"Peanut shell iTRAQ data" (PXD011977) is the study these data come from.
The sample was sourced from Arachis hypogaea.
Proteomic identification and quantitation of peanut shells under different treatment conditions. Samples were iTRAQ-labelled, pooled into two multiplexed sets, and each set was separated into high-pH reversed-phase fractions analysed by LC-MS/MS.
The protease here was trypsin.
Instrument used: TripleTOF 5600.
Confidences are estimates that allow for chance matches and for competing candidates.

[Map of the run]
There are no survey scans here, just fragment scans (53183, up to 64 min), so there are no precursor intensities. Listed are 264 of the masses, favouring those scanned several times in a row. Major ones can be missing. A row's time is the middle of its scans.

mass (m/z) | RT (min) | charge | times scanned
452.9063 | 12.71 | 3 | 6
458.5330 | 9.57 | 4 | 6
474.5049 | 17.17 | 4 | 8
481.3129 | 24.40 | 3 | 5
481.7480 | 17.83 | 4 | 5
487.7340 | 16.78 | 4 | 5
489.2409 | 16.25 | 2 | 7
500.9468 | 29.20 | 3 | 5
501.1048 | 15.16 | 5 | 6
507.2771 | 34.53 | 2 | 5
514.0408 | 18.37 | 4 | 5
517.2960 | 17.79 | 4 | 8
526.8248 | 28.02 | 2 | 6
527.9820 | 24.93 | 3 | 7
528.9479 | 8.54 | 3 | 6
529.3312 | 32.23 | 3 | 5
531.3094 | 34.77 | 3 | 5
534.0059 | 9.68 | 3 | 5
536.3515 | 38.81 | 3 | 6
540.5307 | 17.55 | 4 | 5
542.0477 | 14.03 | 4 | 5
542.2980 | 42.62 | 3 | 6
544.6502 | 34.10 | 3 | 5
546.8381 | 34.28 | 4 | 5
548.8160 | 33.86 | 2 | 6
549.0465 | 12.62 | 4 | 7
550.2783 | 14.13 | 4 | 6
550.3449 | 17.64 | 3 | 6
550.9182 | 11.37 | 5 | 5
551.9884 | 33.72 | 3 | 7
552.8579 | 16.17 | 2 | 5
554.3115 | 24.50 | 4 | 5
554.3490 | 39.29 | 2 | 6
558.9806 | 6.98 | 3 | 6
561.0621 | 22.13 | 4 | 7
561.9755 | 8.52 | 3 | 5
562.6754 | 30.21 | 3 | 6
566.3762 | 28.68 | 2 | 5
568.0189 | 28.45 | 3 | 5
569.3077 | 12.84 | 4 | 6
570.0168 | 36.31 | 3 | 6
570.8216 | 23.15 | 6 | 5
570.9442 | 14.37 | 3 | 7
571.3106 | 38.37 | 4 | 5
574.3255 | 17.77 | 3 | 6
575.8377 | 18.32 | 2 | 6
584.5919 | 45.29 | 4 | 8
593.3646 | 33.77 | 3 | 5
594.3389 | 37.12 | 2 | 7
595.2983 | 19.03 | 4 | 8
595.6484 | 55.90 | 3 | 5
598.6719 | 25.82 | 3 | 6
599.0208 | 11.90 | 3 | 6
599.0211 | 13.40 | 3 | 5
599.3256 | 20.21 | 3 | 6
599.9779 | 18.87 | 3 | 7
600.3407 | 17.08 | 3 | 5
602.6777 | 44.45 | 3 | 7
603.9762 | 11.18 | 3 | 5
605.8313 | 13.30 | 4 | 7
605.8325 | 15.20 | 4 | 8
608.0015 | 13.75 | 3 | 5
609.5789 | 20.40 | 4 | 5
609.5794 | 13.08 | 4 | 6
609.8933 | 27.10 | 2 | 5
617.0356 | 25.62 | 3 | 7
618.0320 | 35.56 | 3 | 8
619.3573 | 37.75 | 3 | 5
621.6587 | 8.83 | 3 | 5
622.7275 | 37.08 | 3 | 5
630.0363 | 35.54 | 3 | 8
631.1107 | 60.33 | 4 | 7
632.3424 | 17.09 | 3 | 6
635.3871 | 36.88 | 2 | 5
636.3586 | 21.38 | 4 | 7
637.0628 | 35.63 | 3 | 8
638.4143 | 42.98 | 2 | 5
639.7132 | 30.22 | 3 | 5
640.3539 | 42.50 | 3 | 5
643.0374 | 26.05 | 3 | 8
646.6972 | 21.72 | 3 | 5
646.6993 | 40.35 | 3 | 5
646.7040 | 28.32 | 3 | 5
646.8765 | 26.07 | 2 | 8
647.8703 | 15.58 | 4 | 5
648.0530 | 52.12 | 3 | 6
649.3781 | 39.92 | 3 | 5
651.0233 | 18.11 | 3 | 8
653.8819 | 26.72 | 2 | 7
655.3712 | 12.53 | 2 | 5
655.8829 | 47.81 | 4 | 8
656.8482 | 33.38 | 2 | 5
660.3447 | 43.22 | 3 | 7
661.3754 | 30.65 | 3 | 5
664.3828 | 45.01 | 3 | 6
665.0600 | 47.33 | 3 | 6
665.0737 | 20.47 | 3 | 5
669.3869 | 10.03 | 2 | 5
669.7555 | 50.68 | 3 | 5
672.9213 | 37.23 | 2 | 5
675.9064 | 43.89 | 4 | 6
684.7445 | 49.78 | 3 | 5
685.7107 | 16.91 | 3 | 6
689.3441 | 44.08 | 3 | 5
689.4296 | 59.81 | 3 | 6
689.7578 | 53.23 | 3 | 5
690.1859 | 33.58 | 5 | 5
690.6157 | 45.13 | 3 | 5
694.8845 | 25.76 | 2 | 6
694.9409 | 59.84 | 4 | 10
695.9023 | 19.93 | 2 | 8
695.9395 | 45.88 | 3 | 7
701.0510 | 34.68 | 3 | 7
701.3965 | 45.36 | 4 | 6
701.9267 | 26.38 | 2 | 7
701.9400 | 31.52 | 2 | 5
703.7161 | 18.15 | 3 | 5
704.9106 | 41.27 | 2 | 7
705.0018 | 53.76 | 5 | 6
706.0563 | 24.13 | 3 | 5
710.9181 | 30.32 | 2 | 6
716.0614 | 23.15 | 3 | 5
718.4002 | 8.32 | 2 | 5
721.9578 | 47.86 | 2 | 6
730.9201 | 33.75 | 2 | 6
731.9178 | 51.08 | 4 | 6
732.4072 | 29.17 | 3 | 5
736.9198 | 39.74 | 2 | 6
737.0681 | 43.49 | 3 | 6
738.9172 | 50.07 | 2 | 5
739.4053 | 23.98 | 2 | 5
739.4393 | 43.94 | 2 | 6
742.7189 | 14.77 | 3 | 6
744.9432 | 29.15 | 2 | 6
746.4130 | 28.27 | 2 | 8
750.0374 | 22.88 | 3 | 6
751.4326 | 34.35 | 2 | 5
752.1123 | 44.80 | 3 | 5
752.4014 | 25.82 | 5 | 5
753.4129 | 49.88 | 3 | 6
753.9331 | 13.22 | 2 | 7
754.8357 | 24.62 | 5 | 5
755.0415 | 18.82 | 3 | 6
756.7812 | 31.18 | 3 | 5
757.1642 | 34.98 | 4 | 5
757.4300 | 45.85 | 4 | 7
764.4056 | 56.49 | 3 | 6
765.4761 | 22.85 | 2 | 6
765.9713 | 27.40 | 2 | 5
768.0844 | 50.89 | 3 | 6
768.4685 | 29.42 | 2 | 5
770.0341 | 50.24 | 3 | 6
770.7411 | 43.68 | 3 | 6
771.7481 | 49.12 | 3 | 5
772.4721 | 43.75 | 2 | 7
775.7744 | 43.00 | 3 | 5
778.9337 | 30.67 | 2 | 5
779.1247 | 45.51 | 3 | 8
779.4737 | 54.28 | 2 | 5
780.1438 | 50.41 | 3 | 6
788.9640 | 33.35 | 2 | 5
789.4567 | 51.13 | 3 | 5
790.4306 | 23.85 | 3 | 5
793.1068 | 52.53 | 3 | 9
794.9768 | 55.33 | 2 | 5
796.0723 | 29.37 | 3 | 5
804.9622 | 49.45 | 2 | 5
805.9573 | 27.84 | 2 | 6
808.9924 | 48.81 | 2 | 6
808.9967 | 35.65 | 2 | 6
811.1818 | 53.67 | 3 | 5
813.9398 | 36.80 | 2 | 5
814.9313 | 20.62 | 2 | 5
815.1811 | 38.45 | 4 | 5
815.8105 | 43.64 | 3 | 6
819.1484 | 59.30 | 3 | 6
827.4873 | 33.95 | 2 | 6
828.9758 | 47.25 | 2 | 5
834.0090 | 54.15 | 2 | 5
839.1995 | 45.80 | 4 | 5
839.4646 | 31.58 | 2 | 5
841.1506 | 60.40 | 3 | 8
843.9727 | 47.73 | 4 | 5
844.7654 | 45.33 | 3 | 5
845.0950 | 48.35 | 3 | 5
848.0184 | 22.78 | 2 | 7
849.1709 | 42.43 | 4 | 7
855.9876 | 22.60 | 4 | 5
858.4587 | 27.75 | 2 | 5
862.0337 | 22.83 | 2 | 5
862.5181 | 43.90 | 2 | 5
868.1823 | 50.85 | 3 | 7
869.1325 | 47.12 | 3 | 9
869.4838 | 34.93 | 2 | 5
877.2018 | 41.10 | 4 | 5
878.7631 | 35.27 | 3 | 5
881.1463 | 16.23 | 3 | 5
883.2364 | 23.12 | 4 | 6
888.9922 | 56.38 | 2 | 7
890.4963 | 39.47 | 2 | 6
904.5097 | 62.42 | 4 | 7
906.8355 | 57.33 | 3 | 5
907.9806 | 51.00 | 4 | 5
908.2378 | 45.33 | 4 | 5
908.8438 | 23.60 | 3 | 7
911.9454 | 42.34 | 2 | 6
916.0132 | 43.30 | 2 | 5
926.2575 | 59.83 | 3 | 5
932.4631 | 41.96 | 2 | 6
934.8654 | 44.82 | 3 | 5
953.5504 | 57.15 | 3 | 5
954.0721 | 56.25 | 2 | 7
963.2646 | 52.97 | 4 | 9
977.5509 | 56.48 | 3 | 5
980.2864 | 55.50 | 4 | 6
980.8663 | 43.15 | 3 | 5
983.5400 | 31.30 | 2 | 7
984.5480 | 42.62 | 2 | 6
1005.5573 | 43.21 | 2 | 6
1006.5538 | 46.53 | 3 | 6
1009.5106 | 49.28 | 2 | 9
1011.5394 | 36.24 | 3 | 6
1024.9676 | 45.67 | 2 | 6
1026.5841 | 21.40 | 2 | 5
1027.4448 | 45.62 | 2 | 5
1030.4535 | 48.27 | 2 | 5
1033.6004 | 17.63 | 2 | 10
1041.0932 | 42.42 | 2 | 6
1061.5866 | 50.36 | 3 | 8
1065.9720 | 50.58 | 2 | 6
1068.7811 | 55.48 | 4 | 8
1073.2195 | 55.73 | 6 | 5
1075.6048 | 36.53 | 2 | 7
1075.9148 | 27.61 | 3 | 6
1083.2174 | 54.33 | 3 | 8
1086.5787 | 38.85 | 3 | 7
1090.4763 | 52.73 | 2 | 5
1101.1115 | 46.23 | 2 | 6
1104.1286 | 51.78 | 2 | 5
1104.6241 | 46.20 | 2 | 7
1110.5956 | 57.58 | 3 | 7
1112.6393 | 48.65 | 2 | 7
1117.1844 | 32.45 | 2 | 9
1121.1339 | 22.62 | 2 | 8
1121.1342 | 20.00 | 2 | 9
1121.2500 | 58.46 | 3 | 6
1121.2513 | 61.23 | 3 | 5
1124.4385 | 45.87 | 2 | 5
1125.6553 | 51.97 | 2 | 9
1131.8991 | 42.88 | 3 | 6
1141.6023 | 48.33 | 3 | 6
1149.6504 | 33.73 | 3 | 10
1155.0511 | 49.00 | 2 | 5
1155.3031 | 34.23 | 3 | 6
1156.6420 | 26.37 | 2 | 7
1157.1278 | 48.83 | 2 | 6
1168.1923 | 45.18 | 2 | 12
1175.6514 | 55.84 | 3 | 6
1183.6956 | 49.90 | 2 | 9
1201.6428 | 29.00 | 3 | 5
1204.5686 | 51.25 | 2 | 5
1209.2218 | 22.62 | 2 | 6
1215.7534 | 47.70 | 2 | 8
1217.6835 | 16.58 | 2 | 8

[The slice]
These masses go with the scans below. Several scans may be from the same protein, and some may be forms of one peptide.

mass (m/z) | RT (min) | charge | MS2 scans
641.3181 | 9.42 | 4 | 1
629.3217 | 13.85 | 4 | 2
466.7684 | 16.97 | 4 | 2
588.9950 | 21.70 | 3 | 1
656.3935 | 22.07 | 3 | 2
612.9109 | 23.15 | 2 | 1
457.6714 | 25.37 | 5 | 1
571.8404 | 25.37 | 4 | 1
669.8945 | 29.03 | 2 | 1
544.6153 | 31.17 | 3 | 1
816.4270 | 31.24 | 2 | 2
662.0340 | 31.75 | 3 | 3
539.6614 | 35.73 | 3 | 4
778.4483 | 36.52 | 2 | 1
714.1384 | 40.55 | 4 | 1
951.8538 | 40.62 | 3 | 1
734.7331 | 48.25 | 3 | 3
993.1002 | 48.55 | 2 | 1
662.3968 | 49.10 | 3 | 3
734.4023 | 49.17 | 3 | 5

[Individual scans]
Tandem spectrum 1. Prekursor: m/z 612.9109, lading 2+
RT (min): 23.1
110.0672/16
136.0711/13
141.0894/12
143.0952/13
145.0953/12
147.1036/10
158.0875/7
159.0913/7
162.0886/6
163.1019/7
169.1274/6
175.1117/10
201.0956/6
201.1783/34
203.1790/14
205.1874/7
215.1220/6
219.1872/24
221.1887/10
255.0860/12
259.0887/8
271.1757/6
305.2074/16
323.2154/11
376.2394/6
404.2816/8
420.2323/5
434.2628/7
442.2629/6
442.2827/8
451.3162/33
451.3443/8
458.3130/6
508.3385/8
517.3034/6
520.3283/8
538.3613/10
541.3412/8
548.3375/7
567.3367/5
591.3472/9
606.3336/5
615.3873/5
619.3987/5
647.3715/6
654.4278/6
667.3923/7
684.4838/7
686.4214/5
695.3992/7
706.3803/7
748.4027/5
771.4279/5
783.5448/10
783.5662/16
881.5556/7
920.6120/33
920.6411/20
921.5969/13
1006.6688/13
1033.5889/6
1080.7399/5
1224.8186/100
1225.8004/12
Proposed peptide: [+304.2054]-HVILGLLR
Estimated confidence: highly likely
Ions assigned: 1224.8186 [p+]; 783.5448 [y7+]; 541.3412 [b2+]; 684.4838 [y6+]; 271.1757 [y2-NH3+]; 458.3130 [y4+]; 442.2629 [b1+]; 654.4278 [b3+]

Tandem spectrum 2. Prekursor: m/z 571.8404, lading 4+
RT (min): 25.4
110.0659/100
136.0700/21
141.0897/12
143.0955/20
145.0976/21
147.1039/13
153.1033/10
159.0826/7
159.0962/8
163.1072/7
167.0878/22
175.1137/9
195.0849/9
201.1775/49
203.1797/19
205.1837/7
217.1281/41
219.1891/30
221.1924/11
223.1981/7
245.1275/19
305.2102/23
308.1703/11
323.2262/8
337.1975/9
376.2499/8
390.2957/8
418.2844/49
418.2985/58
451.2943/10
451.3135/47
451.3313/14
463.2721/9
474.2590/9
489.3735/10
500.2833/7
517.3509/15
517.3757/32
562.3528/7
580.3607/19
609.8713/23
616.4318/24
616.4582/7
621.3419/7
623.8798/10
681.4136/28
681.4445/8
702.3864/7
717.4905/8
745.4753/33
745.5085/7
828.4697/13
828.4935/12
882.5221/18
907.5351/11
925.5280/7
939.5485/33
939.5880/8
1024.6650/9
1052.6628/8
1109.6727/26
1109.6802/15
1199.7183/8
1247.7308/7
Proposed peptide: [+304.2054]-LVVEHGLGHLPFTEK[+304.2054]
Estimated confidence: almost certain
Ions assigned: 418.2985 [b1+]; 451.3135 [y1+]; 745.4753 [b4+]; 939.5485 [b6+]; 681.4136 [y3+]; 1109.6727 [b8+]; 616.4318 [b3+]; 305.2102 [intact tag]; 580.3607 [y2+]; 882.5221 [b5+]; 828.4697 [y4+]; 907.5351 [y5-H2O+]; 308.1703 [internal HGL]; 489.3735 [a2+]; 463.2721 [y5++]; 390.2957 [a1+]; 925.5280 [y5+]; 562.3528 [y2-H2O+]

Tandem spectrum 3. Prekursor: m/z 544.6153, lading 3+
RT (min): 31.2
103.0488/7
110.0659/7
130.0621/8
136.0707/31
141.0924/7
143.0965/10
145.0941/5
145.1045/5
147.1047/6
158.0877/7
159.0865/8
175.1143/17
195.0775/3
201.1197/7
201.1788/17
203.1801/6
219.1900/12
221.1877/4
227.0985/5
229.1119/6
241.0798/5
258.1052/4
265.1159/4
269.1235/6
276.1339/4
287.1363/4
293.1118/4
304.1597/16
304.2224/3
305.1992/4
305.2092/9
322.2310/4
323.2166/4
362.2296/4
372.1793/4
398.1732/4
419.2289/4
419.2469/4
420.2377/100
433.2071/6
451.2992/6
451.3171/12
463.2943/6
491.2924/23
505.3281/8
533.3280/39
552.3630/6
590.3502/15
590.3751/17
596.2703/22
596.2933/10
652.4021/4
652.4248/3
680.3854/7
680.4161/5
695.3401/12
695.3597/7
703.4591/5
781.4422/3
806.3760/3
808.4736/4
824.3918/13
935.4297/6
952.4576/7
Proposed peptide: [+304.2054]-DIFQEVYEER
Estimated confidence: almost certain
Ions assigned: 420.2377 [b1+]; 533.3280 [b2+]; 596.2703 [y4+]; 304.1597 [y2+]; 824.3918 [y6+]; 695.3401 [y5+]; 505.3281 [a2+]; 680.3854 [b3+]; 952.4576 [y7+]; 433.2071 [y3+]; 935.4297 [y7-NH3+]; 652.4021 [a3+]; 287.1363 [y2-NH3+]; 806.3760 [y6-H2O+]

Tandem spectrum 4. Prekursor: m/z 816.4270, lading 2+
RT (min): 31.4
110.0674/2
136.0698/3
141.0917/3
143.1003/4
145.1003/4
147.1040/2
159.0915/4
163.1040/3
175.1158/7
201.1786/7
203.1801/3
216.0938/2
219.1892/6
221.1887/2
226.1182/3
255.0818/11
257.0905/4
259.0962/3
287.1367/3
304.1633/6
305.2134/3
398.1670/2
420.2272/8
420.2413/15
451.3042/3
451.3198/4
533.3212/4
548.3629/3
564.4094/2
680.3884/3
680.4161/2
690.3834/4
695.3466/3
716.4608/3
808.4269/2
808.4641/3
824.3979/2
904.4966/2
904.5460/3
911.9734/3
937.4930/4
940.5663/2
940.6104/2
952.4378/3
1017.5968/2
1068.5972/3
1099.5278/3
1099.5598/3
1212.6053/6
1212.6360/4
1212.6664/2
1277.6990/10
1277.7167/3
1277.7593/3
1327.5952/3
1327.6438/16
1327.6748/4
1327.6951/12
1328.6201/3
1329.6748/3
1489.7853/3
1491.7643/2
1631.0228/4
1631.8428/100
Same neutral mass as scan 3, in a different charge state and at about the same time. Recurring here: scan 3's b1+, b2+, b3+, y2+, y5+ and y7+.
Proposed peptide: [+304.2054]-DIFQEVYEER
Estimated confidence: almost certain
Ions assigned: 420.2413 [b1+]; 175.1158 [y1+]; 1212.6053 [y9+]; 304.1633 [y2+]; 533.3212 [b2+]; 937.4930 [b5+]; 808.4641 [b4+]; 695.3466 [y5+]; 305.2134 [intact tag]; 287.1367 [y2-NH3+]; 952.4378 [y7+]; 680.3884 [b3+]

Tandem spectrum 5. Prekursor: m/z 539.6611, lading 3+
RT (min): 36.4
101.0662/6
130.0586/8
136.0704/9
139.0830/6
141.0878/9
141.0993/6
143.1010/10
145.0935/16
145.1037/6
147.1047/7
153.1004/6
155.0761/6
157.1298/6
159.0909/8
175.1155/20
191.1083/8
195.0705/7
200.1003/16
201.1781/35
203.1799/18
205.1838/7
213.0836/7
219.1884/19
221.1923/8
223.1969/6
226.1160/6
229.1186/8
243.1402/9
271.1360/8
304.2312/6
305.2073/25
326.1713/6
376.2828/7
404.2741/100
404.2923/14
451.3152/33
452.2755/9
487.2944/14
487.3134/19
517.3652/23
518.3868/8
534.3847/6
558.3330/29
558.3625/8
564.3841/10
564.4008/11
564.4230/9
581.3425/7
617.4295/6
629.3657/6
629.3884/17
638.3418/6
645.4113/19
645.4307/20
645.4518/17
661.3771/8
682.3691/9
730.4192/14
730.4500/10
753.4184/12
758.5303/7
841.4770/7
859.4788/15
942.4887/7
Proposed peptide: [+304.2054]-VLQLETAAGAAIR
Estimated confidence: almost certain
Ions assigned: 404.2741 [b1+]; 558.3330 [y6+]; 517.3652 [b2+]; 645.4307 [b3+]; 175.1155 [y1+]; 200.1003 [internal AAG]; 859.4788 [y9+]; 487.2944 [y5+]; 730.4192 [y8+]; 376.2828 [a1+]; 617.4295 [a3+]; 629.3657 [y7+]

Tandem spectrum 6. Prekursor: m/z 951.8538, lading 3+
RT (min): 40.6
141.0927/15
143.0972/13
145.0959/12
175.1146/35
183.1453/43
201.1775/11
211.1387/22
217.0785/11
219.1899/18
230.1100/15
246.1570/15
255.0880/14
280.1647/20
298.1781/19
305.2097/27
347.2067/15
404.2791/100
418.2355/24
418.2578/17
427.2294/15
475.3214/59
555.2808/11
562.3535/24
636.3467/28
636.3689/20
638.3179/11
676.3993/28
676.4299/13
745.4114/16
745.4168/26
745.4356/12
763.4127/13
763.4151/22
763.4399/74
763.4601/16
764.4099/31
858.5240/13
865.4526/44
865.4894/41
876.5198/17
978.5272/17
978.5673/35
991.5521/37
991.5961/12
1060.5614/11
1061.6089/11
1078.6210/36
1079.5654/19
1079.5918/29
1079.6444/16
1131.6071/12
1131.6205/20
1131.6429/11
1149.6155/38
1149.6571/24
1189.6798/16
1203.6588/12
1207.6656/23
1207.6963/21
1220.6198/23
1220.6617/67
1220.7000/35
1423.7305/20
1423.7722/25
Proposed peptide: [+304.2054]-VASNSIDSAAPLSEQTLTQAFATAR
Estimated confidence: almost certain
Ions assigned: 404.2791 [b1+]; 1220.6617 [b10+]; 475.3214 [b2+]; 865.4526 [y8+]; 1149.6155 [b9+]; 991.5521 [b7+]; 764.4099 [y7+]; 1079.5918 [y10+]; 676.3993 [b4+]; 636.3467 [y6+]; 745.4168 [b5-H2O+]; 562.3535 [b3+]; 418.2355 [y4+]; 1207.6656 [y11+]; 763.4151 [b5+]; 1423.7305 [y13+]; 298.1781 [internal PLS]; 876.5198 [b6+]; 978.5272 [y9+]; 246.1570 [y2+]; 347.2067 [y3+]; 1131.6071 [b9-H2O+]; 1060.5614 [b8-H2O+]; 555.2808 [internal PLSEQ]

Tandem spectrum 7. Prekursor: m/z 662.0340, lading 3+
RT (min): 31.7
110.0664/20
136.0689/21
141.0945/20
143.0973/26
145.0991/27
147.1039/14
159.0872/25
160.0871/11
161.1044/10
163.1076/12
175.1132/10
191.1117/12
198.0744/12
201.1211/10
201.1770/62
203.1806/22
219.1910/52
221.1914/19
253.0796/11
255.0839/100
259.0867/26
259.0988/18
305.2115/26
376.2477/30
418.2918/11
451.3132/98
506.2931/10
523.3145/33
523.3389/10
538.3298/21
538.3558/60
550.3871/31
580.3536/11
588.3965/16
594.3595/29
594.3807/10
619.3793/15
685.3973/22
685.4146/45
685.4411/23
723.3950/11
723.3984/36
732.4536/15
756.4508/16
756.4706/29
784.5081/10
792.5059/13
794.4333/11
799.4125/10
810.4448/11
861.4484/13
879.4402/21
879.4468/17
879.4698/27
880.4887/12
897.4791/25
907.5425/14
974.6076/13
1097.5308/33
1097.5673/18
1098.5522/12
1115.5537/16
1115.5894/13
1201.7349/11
Proposed peptide: [+304.2054]-AFAESSMSLAFSK[+304.2054]
Estimated confidence: almost certain
Ions assigned: 451.3132 [y1+]; 538.3558 [y2+]; 685.4146 [y3+]; 723.3984 [b4+]; 523.3145 [b2+]; 1097.5308 [b8-H2O+]; 376.2477 [b1+]; 594.3595 [b3+]; 305.2115 [intact tag]; 897.4791 [b6+]; 879.4468 [b6-H2O+]; 756.4508 [y4+]; 1115.5537 [b8+]; 810.4448 [b5+]

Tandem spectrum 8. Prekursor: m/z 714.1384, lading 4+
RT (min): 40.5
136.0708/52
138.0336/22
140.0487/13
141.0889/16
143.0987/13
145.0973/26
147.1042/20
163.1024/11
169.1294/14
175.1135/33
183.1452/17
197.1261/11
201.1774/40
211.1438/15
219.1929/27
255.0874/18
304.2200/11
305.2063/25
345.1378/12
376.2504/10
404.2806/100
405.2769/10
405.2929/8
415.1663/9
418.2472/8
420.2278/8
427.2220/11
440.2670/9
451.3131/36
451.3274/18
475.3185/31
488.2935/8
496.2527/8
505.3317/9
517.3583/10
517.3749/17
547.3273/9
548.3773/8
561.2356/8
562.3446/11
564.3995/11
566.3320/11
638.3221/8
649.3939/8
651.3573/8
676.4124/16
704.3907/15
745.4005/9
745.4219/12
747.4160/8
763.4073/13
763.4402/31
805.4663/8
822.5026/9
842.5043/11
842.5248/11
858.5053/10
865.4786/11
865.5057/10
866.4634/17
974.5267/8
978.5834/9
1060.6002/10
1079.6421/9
Same neutral mass as scan 6, in a different charge state and at about the same time. Shared peaks include that scan's b1+, b2+ and b3+.
Proposed peptide: [+304.2054]-VASNSIDSAAPLSEQTLTQAFATAR
Estimated confidence: about even
Ions assigned: 404.2806 [b1+]; 475.3185 [b2+]; 763.4402 [b5+]; 345.1378 [internal SEQ]; 745.4219 [b5-H2O+]; 562.3446 [b3+]; 427.2220 [internal PLSE]; 858.5053 [b6-H2O+]; 418.2472 [y4+]; 974.5267 [b7-NH3+]

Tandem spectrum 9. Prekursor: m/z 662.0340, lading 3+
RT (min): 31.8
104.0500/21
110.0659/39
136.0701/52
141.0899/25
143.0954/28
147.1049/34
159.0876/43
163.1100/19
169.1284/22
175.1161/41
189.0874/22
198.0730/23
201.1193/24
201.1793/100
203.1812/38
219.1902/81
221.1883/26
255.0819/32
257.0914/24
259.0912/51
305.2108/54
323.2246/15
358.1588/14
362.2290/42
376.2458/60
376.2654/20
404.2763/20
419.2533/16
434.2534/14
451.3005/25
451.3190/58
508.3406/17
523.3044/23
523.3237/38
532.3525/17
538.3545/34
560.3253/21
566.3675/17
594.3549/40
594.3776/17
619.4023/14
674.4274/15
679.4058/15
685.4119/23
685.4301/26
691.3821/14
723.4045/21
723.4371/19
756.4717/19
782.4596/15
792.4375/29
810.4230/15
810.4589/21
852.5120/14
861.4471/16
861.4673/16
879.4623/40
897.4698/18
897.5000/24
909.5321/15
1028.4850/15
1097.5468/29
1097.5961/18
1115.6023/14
The same precursor as scan 7 and at about the same time. The peaks in common include that scan's b1+, b2+, b3+, b4+, b6+, y1+, y2+ and y3+.
Proposed peptide: [+304.2054]-AFAESSMSLAFSK[+304.2054]
Estimated confidence: almost certain
Ions assigned: 376.2458 [b1+]; 451.3190 [y1+]; 305.2108 [intact tag]; 879.4623 [b6-H2O+]; 594.3549 [b3+]; 523.3237 [b2+]; 538.3545 [y2+]; 685.4119 [y3+]; 723.4045 [b4+]; 104.0500 [imm M]; 897.4698 [b6+]; 566.3675 [a3+]; 810.4230 [b5+]; 1028.4850 [b7+]; 852.5120 [y5-NH3+]

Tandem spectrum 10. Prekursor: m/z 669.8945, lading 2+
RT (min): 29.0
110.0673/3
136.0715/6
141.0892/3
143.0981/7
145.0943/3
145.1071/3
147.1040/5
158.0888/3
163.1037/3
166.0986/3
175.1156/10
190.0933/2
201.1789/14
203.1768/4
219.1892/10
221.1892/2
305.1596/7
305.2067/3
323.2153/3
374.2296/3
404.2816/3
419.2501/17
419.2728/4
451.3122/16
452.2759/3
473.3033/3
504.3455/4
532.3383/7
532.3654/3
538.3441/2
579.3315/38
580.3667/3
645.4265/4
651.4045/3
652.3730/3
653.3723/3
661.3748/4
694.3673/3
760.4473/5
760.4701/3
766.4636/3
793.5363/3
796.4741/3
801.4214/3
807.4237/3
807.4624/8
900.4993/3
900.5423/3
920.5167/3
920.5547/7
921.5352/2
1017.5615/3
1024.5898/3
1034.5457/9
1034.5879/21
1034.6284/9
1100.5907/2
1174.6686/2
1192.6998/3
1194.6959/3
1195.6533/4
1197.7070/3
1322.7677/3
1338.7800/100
Proposed peptide: [+304.2054]-NILN[+0.9840]GTVFR
Estimated confidence: almost certain
Ions assigned: 579.3315 [y5+]; 419.2501 [b1+]; 175.1156 [y1+]; 305.1596 [y2-NH3+]; 532.3383 [b2+]; 760.4473 [b4+]; 645.4265 [b3+]; 504.3455 [a2+]; 661.3748 [p-NH3++]; 807.4237 [y7+]; 920.5167 [y8+]; 900.4993 [b6-H2O+]

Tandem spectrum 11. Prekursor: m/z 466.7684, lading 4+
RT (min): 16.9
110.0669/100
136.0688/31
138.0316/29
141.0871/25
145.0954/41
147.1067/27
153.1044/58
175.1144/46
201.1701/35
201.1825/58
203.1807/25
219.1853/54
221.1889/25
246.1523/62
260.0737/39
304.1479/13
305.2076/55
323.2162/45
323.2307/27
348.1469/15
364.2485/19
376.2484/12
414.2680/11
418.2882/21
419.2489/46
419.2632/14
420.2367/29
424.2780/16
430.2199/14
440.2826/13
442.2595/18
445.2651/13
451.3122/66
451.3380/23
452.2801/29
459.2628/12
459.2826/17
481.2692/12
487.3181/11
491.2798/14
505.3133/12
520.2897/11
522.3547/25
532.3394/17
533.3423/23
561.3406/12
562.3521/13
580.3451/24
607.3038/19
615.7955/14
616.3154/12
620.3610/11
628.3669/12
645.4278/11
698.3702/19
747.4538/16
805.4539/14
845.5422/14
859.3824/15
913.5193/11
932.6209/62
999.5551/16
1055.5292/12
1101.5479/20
Proposed peptide: [+304.2054]-GGLLVFEYNDK[+304.2054] selected as M+1
Estimated confidence: less likely
Alternatives: [+304.2054]-GGLLVFEYN[+0.9840]DK[+304.2054] (less likely)
Ions assigned, taking the likeliest candidate: 451.3122 [y1+]; 419.2489 [b2+]; 533.3423 [b3+ 13C]; 1101.5479 [y6-H2O+]; 532.3394 [b3+]; 645.4278 [b4+]

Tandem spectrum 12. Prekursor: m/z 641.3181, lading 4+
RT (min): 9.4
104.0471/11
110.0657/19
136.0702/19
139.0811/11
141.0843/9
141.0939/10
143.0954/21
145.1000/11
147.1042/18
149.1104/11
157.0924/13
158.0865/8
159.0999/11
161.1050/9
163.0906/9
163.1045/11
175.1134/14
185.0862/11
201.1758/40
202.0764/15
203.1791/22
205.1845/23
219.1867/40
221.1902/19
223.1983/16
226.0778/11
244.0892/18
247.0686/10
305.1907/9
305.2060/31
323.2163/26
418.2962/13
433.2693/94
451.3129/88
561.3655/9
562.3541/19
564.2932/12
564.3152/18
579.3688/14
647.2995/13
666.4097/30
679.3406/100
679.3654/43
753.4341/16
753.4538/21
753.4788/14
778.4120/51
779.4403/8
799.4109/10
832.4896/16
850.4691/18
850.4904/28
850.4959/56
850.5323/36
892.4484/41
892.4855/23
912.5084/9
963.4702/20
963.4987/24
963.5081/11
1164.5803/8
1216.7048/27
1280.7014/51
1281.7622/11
Proposed peptide: [+304.2054]-QMDVNASNESSNMPSSQK[+304.2054]
Estimated confidence: almost certain
Ions assigned: 679.3406 [b3+]; 433.2693 [b1+]; 451.3129 [y1+]; 850.4959 [y5+]; 778.4120 [b4+]; 892.4484 [b5+]; 666.4097 [y3+]; 963.4987 [b6+]; 562.3541 [y2-NH3+]; 564.3152 [b2+]; 753.4341 [y4+]; 832.4896 [y5-H2O+]; 579.3688 [y2+]; 963.5081 [y6-H2O+]; 561.3655 [y2-H2O+]; 1164.5803 [b8+]

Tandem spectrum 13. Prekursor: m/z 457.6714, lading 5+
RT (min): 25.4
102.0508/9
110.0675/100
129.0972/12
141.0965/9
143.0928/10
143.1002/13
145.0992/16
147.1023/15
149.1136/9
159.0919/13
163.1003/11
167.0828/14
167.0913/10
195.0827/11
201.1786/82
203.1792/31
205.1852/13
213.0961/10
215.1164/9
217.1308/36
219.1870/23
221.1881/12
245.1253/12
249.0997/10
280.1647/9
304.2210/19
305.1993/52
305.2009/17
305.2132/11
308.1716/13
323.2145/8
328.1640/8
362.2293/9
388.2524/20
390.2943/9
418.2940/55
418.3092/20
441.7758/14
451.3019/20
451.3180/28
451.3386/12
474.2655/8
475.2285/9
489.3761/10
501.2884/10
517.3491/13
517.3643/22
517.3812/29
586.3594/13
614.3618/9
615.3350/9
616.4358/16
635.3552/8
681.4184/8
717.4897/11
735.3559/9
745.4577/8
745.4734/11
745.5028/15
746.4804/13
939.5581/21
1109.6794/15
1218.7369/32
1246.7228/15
Same neutral mass as scan 2, in a different charge state and at about the same time. Recurring here: that scan's b1+, b3+, b4+, b6+, b8+, y1+ and y3+.
Proposed peptide: [+304.2054]-LVVEHGLGHLPFTEK[+304.2054]
Estimated confidence: almost certain
Ions assigned: 418.2940 [b1+]; 451.3180 [y1+]; 517.3643 [b2+]; 939.5581 [b6+]; 616.4358 [b3+]; 1246.7228 [b9+]; 1109.6794 [b8+]; 441.7758 [b5++]; 305.2132 [intact tag]; 745.4734 [b4+]; 489.3761 [a2+]; 390.2943 [a1+]; 681.4184 [y3+]

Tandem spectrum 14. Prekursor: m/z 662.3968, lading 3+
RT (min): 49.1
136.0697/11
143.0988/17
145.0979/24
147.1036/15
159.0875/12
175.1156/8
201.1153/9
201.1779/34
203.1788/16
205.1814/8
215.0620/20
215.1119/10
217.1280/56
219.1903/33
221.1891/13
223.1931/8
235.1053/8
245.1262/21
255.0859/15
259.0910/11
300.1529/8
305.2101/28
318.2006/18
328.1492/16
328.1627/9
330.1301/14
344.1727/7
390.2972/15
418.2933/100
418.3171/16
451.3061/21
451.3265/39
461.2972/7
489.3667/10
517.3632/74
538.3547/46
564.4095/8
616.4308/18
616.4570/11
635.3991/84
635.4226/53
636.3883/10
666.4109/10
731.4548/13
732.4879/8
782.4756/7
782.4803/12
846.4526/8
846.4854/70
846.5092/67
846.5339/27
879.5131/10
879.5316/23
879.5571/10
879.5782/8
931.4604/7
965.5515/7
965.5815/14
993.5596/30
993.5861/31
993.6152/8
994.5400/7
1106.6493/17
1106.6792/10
Proposed peptide: [+304.2054]-LVVDDFLPFPSK[+304.2054]
Estimated confidence: almost certain
Ions assigned: 418.2933 [b1+]; 635.3991 [y3+]; 517.3632 [b2+]; 846.4854 [b5+]; 538.3547 [y2+]; 451.3265 [y1+]; 993.5596 [b6+]; 305.2101 [intact tag]; 879.5316 [y5+]; 245.1262 [internal PF]; 318.2006 [y3++]; 616.4308 [b3+]; 1106.6493 [b7+]; 390.2972 [a1+]; 330.1301 [internal VDD]; 731.4548 [b4+]; 489.3667 [a2+]; 782.4756 [y4+]

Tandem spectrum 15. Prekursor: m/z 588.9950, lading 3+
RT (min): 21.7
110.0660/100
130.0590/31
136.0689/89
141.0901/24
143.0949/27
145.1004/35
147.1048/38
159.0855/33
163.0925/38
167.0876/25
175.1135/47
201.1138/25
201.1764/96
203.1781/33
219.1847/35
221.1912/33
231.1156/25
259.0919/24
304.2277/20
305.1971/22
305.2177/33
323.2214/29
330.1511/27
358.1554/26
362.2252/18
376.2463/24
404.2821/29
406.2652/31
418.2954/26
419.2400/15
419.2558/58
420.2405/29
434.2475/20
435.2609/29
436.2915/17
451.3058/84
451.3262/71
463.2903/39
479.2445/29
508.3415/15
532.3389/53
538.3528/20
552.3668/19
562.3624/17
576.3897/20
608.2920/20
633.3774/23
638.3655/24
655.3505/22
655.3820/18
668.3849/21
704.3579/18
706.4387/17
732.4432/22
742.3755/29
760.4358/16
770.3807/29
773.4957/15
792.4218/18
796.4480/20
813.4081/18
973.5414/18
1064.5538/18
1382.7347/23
Proposed peptide: [+304.2054]-NLGIAAEHGYFLR
Estimated confidence: more likely than not
Alternatives: [+304.2054]-NLGIAAEHGYFIR (less likely)
Ions assigned, taking the likeliest candidate: 419.2558 [b1+]; 532.3389 [b2+]; 655.3505 [y5+]; 792.4218 [y6+]; 773.4957 [b5+]

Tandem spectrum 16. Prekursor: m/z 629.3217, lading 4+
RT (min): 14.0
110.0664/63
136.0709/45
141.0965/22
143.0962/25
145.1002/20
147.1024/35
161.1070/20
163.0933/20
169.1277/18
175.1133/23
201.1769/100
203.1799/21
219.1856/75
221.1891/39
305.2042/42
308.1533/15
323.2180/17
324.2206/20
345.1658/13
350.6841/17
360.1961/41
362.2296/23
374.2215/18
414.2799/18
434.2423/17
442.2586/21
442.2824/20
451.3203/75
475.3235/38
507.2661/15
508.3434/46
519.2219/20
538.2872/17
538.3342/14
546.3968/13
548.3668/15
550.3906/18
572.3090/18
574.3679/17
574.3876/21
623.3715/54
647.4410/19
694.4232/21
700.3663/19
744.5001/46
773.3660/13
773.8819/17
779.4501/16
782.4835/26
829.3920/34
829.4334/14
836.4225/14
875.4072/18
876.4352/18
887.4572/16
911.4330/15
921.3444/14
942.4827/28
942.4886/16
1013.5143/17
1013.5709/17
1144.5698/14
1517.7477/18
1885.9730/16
Proposed peptide: not identified

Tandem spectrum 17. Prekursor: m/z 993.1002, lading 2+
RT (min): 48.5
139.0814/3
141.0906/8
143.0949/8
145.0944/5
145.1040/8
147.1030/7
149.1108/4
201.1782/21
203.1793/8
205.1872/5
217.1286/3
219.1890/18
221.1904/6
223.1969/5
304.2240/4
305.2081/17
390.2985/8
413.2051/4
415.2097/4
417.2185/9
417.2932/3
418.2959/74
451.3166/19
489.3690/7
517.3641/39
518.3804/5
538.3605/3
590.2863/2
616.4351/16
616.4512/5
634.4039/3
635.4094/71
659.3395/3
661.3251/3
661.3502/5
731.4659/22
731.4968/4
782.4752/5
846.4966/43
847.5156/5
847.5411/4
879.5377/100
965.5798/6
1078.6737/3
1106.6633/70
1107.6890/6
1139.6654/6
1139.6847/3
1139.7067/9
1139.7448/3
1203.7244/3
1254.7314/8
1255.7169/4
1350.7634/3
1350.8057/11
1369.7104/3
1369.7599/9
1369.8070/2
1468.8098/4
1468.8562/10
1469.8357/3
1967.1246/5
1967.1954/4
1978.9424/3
The same neutral mass as scan 14, at another charge. Recurring here: that scan's b4+, b5+, b7+, y1+, y2+, y3+, y4+ and y5+.
Proposed peptide: [+304.2054]-LVVDDFLPFPSK[+304.2054]
Estimated confidence: almost certain
Ions assigned: 879.5377 [y5+]; 418.2959 [b1+]; 635.4094 [y3+]; 1106.6633 [b7+]; 846.4966 [b5+]; 517.3641 [b2+]; 731.4659 [b4+]; 451.3166 [y1+]; 616.4351 [b3+]; 1254.7314 [y8+]; 390.2985 [a1+]; 489.3690 [a2+]; 782.4752 [y4+]; 1468.8098 [y10+]; 1350.7634 [b9+]; 1369.7104 [y9+]; 538.3605 [y2+]; 1139.6847 [y7+]

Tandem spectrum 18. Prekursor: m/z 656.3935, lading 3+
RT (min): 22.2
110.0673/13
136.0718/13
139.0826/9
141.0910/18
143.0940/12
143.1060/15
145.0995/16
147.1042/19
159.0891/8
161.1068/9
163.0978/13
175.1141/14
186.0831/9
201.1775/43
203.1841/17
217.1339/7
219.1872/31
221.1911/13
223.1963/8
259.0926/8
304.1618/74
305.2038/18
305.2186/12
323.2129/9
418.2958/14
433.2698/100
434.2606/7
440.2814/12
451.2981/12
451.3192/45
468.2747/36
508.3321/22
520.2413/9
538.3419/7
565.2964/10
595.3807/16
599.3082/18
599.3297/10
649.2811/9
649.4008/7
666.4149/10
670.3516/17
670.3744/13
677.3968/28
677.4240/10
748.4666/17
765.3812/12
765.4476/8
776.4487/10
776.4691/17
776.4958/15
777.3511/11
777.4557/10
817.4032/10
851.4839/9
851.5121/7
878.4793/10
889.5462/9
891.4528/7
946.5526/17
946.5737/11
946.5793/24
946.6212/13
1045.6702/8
Proposed peptide: [+304.2054]-QPFVIGVAGGAASGK[+304.2054]
Estimated confidence: almost certain
Ions assigned: 433.2698 [b1+]; 451.3192 [y1+]; 677.3968 [b3+]; 508.3321 [y2+]; 776.4691 [b4+]; 748.4666 [a4+]; 595.3807 [y3+]; 946.5737 [b6+]; 666.4149 [y4+]; 776.4487 [y6-H2O+]; 777.4557 [y6-NH3+]; 851.4839 [y7+]; 889.5462 [b5+]; 649.4008 [a3+]

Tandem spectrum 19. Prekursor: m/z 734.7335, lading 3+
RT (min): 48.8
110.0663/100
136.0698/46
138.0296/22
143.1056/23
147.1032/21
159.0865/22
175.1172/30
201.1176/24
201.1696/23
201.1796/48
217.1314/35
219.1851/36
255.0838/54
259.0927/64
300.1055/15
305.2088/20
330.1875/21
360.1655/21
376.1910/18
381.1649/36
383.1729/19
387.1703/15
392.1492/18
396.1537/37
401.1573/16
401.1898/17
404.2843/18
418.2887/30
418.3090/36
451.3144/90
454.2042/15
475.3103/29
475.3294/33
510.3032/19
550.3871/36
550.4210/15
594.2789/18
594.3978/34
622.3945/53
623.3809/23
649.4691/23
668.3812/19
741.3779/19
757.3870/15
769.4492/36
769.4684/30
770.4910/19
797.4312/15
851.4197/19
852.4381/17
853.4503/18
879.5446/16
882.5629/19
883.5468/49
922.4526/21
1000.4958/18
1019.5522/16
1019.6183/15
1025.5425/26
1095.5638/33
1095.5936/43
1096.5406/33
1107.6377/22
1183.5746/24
Proposed peptide: [+304.2054]-LGFFLHSPFPSSEIYR selected as M+1
Estimated confidence: highly likely
Ions assigned: 622.3945 [b3+]; 769.4492 [b4+]; 594.3978 [a3+]; 1095.5638 [y9+]; 175.1172 [y1+]; 418.2887 [b1+]; 475.3103 [b2+]; 305.2088 [intact tag]; 851.4197 [y7+]; 510.3032 [b6++]; 1019.6183 [b6+]

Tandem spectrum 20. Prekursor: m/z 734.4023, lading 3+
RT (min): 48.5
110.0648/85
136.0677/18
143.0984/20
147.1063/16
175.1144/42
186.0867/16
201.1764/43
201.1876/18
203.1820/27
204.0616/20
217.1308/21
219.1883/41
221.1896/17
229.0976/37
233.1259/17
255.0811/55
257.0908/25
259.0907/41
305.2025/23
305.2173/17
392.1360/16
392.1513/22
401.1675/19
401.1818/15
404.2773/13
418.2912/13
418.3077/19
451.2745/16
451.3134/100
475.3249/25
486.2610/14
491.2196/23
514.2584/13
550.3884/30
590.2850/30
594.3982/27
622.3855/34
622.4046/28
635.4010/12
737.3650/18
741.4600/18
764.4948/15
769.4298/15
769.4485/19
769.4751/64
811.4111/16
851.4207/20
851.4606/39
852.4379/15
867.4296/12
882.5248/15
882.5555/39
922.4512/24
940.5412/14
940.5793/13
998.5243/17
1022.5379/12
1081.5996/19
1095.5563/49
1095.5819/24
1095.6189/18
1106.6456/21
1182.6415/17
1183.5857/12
Proposed peptide: [+304.2054]-LGFFLHSPFPSSEIYR
Estimated confidence: highly likely
Ions assigned: 1095.5563 [y9+]; 622.3855 [b3+]; 594.3982 [a3+]; 475.3249 [b2+]; 1106.6456 [b7+]; 851.4207 [y7+]; 769.4485 [b4+]; 741.4600 [a4+]; 451.2745 [y3+]; 882.5248 [b5+]; 418.2912 [b1+]

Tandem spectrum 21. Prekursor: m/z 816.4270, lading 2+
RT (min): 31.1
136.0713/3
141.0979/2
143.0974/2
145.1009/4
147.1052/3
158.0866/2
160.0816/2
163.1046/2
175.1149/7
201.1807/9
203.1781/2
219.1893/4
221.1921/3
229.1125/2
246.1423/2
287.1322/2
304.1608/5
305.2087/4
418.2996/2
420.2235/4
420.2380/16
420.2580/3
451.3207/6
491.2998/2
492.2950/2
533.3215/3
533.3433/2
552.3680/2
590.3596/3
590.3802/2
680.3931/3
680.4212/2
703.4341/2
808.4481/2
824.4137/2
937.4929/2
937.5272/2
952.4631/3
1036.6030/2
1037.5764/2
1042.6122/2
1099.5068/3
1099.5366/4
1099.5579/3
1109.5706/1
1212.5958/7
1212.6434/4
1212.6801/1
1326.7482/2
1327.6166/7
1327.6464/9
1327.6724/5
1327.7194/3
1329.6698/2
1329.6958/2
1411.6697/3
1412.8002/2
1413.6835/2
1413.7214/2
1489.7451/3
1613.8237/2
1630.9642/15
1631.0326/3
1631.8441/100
Same precursor as scan 4 and at about the same time. Recurring here: that scan's b1+, b2+, b3+, b4+, b5+, y2+ and y9+.
Proposed peptide: [+304.2054]-DIFQEVYEER
Estimated confidence: highly likely
Ions assigned: 420.2380 [b1+]; 1212.5958 [y9+]; 304.1608 [y2+]; 533.3215 [b2+]; 1099.5068 [y8+]; 680.3931 [b3+]; 937.4929 [b5+]; 287.1322 [y2-NH3+]; 808.4481 [b4+]

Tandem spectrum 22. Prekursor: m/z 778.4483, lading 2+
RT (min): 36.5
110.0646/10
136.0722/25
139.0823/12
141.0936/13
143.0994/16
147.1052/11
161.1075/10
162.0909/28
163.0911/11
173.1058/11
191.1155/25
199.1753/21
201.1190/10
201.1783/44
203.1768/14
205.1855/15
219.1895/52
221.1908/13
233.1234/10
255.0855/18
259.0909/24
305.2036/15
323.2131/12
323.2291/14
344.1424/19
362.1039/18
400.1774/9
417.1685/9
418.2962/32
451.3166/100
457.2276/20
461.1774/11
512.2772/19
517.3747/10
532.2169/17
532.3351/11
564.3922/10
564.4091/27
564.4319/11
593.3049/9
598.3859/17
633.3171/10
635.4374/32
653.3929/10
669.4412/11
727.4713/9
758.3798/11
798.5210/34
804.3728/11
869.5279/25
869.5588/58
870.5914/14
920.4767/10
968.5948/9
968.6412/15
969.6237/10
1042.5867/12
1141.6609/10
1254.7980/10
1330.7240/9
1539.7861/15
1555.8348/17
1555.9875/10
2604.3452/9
Proposed peptide: LIDDMVAYALK[+304.2054]
Estimated confidence: almost certain
Ions assigned: 451.3166 [y1+]; 635.4374 [y3+]; 564.4091 [y2+]; 869.5279 [y5+]; 457.2276 [b4+]; 758.3798 [b7+]; 968.5948 [y6+]

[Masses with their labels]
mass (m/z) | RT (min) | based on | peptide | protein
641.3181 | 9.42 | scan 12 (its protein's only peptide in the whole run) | [+304.2054]-QMDVNASNESSNMPSSQK[+304.2054] | Uncharacterized protein (A0A445CH97) (rests on one peptide)
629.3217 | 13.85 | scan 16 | unknown | -
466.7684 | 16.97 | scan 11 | [+304.2054]-GGLLVFEYNDK[+304.2054] selected as M+1 (only a guess) | Uridine kinase (A0A444YFN3), if the peptide is right
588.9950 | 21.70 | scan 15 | [+304.2054]-NLGIAAEHGYFLR (I or L uncertain) | a variant or close relative of alpha,alpha-trehalose-phosphate synthase (UDP-forming) (A0A6B9VFY2)
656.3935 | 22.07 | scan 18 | [+304.2054]-QPFVIGVAGGAASGK[+304.2054] | a variant or close relative of Uridine kinase (A0A444YFN3)
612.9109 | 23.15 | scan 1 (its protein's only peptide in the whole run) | [+304.2054]-HVILGLLR | EF-hand domain-containing protein (A0A445CID3) (rests on one peptide)
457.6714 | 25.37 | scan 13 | [+304.2054]-LVVEHGLGHLPFTEK[+304.2054] | Uridine kinase (A0A444YFN3)
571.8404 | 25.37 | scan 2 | [+304.2054]-LVVEHGLGHLPFTEK[+304.2054] | Uridine kinase (A0A444YFN3)
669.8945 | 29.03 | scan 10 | [+304.2054]-NILN[+0.9840]GTVFR | Isocitrate dehydrogenase [NADP] (A0A445CF97)
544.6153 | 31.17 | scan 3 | [+304.2054]-DIFQEVYEER | a variant or close relative of Isocitrate dehydrogenase [NADP] (A0A445CF97)
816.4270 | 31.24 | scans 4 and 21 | [+304.2054]-DIFQEVYEER | a variant or close relative of Isocitrate dehydrogenase [NADP] (A0A445CF97)
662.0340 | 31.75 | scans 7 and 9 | [+304.2054]-AFAESSMSLAFSK[+304.2054] | a variant or close relative of Isocitrate dehydrogenase [NADP] (A0A445CF97)
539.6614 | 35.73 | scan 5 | [+304.2054]-VLQLETAAGAAIR | UTP--glucose-1-phosphate uridylyltransferase (A0A445DQ58)
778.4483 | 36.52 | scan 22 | LIDDMVAYALK[+304.2054] | Isocitrate dehydrogenase [NADP] (A0A445CF97)
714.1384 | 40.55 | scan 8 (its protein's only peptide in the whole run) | [+304.2054]-VASNSIDSAAPLSEQTLTQAFATAR (uncertain) | Coatomer subunit zeta (A0A444ZDH8), if the peptide is right (rests on one peptide)
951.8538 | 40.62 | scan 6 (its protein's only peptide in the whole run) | [+304.2054]-VASNSIDSAAPLSEQTLTQAFATAR | Coatomer subunit zeta (A0A444ZDH8) (rests on one peptide)
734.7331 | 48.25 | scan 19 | [+304.2054]-LGFFLHSPFPSSEIYR selected as M+1 | alpha,alpha-trehalose-phosphate synthase (UDP-forming) (A0A6B9VFY2)
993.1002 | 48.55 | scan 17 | [+304.2054]-LVVDDFLPFPSK[+304.2054] | UTP--glucose-1-phosphate uridylyltransferase (A0A445DQ58)
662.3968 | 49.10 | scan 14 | [+304.2054]-LVVDDFLPFPSK[+304.2054] | UTP--glucose-1-phosphate uridylyltransferase (A0A445DQ58)
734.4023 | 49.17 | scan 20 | [+304.2054]-LGFFLHSPFPSSEIYR | alpha,alpha-trehalose-phosphate synthase (UDP-forming) (A0A6B9VFY2)

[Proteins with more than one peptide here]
- Scans 2, 13 and 18: 2 peptides of Uridine kinase (Ahy_B07g088849, A0A444YFN3) or of its close relatives. Scan 11 may belong here too.
- Scans 3, 4, 7, 9, 10, 21 and 22: 4 peptides of Isocitrate dehydrogenase [NADP] (Ahy_A07g036106, A0A445CF97) or of its close relatives.
- Scans 5, 14 and 17: 2 peptides of UTP--glucose-1-phosphate uridylyltransferase (Ahy_A03g011249, A0A445DQ58). These scans cover residues 174-185 and 335-347 of its 475 residues.
- Scans 15, 19 and 20: 2 peptides of alpha,alpha-trehalose-phosphate synthase (UDP-forming) (DS421_19g672170, A0A6B9VFY2) or of its close relatives.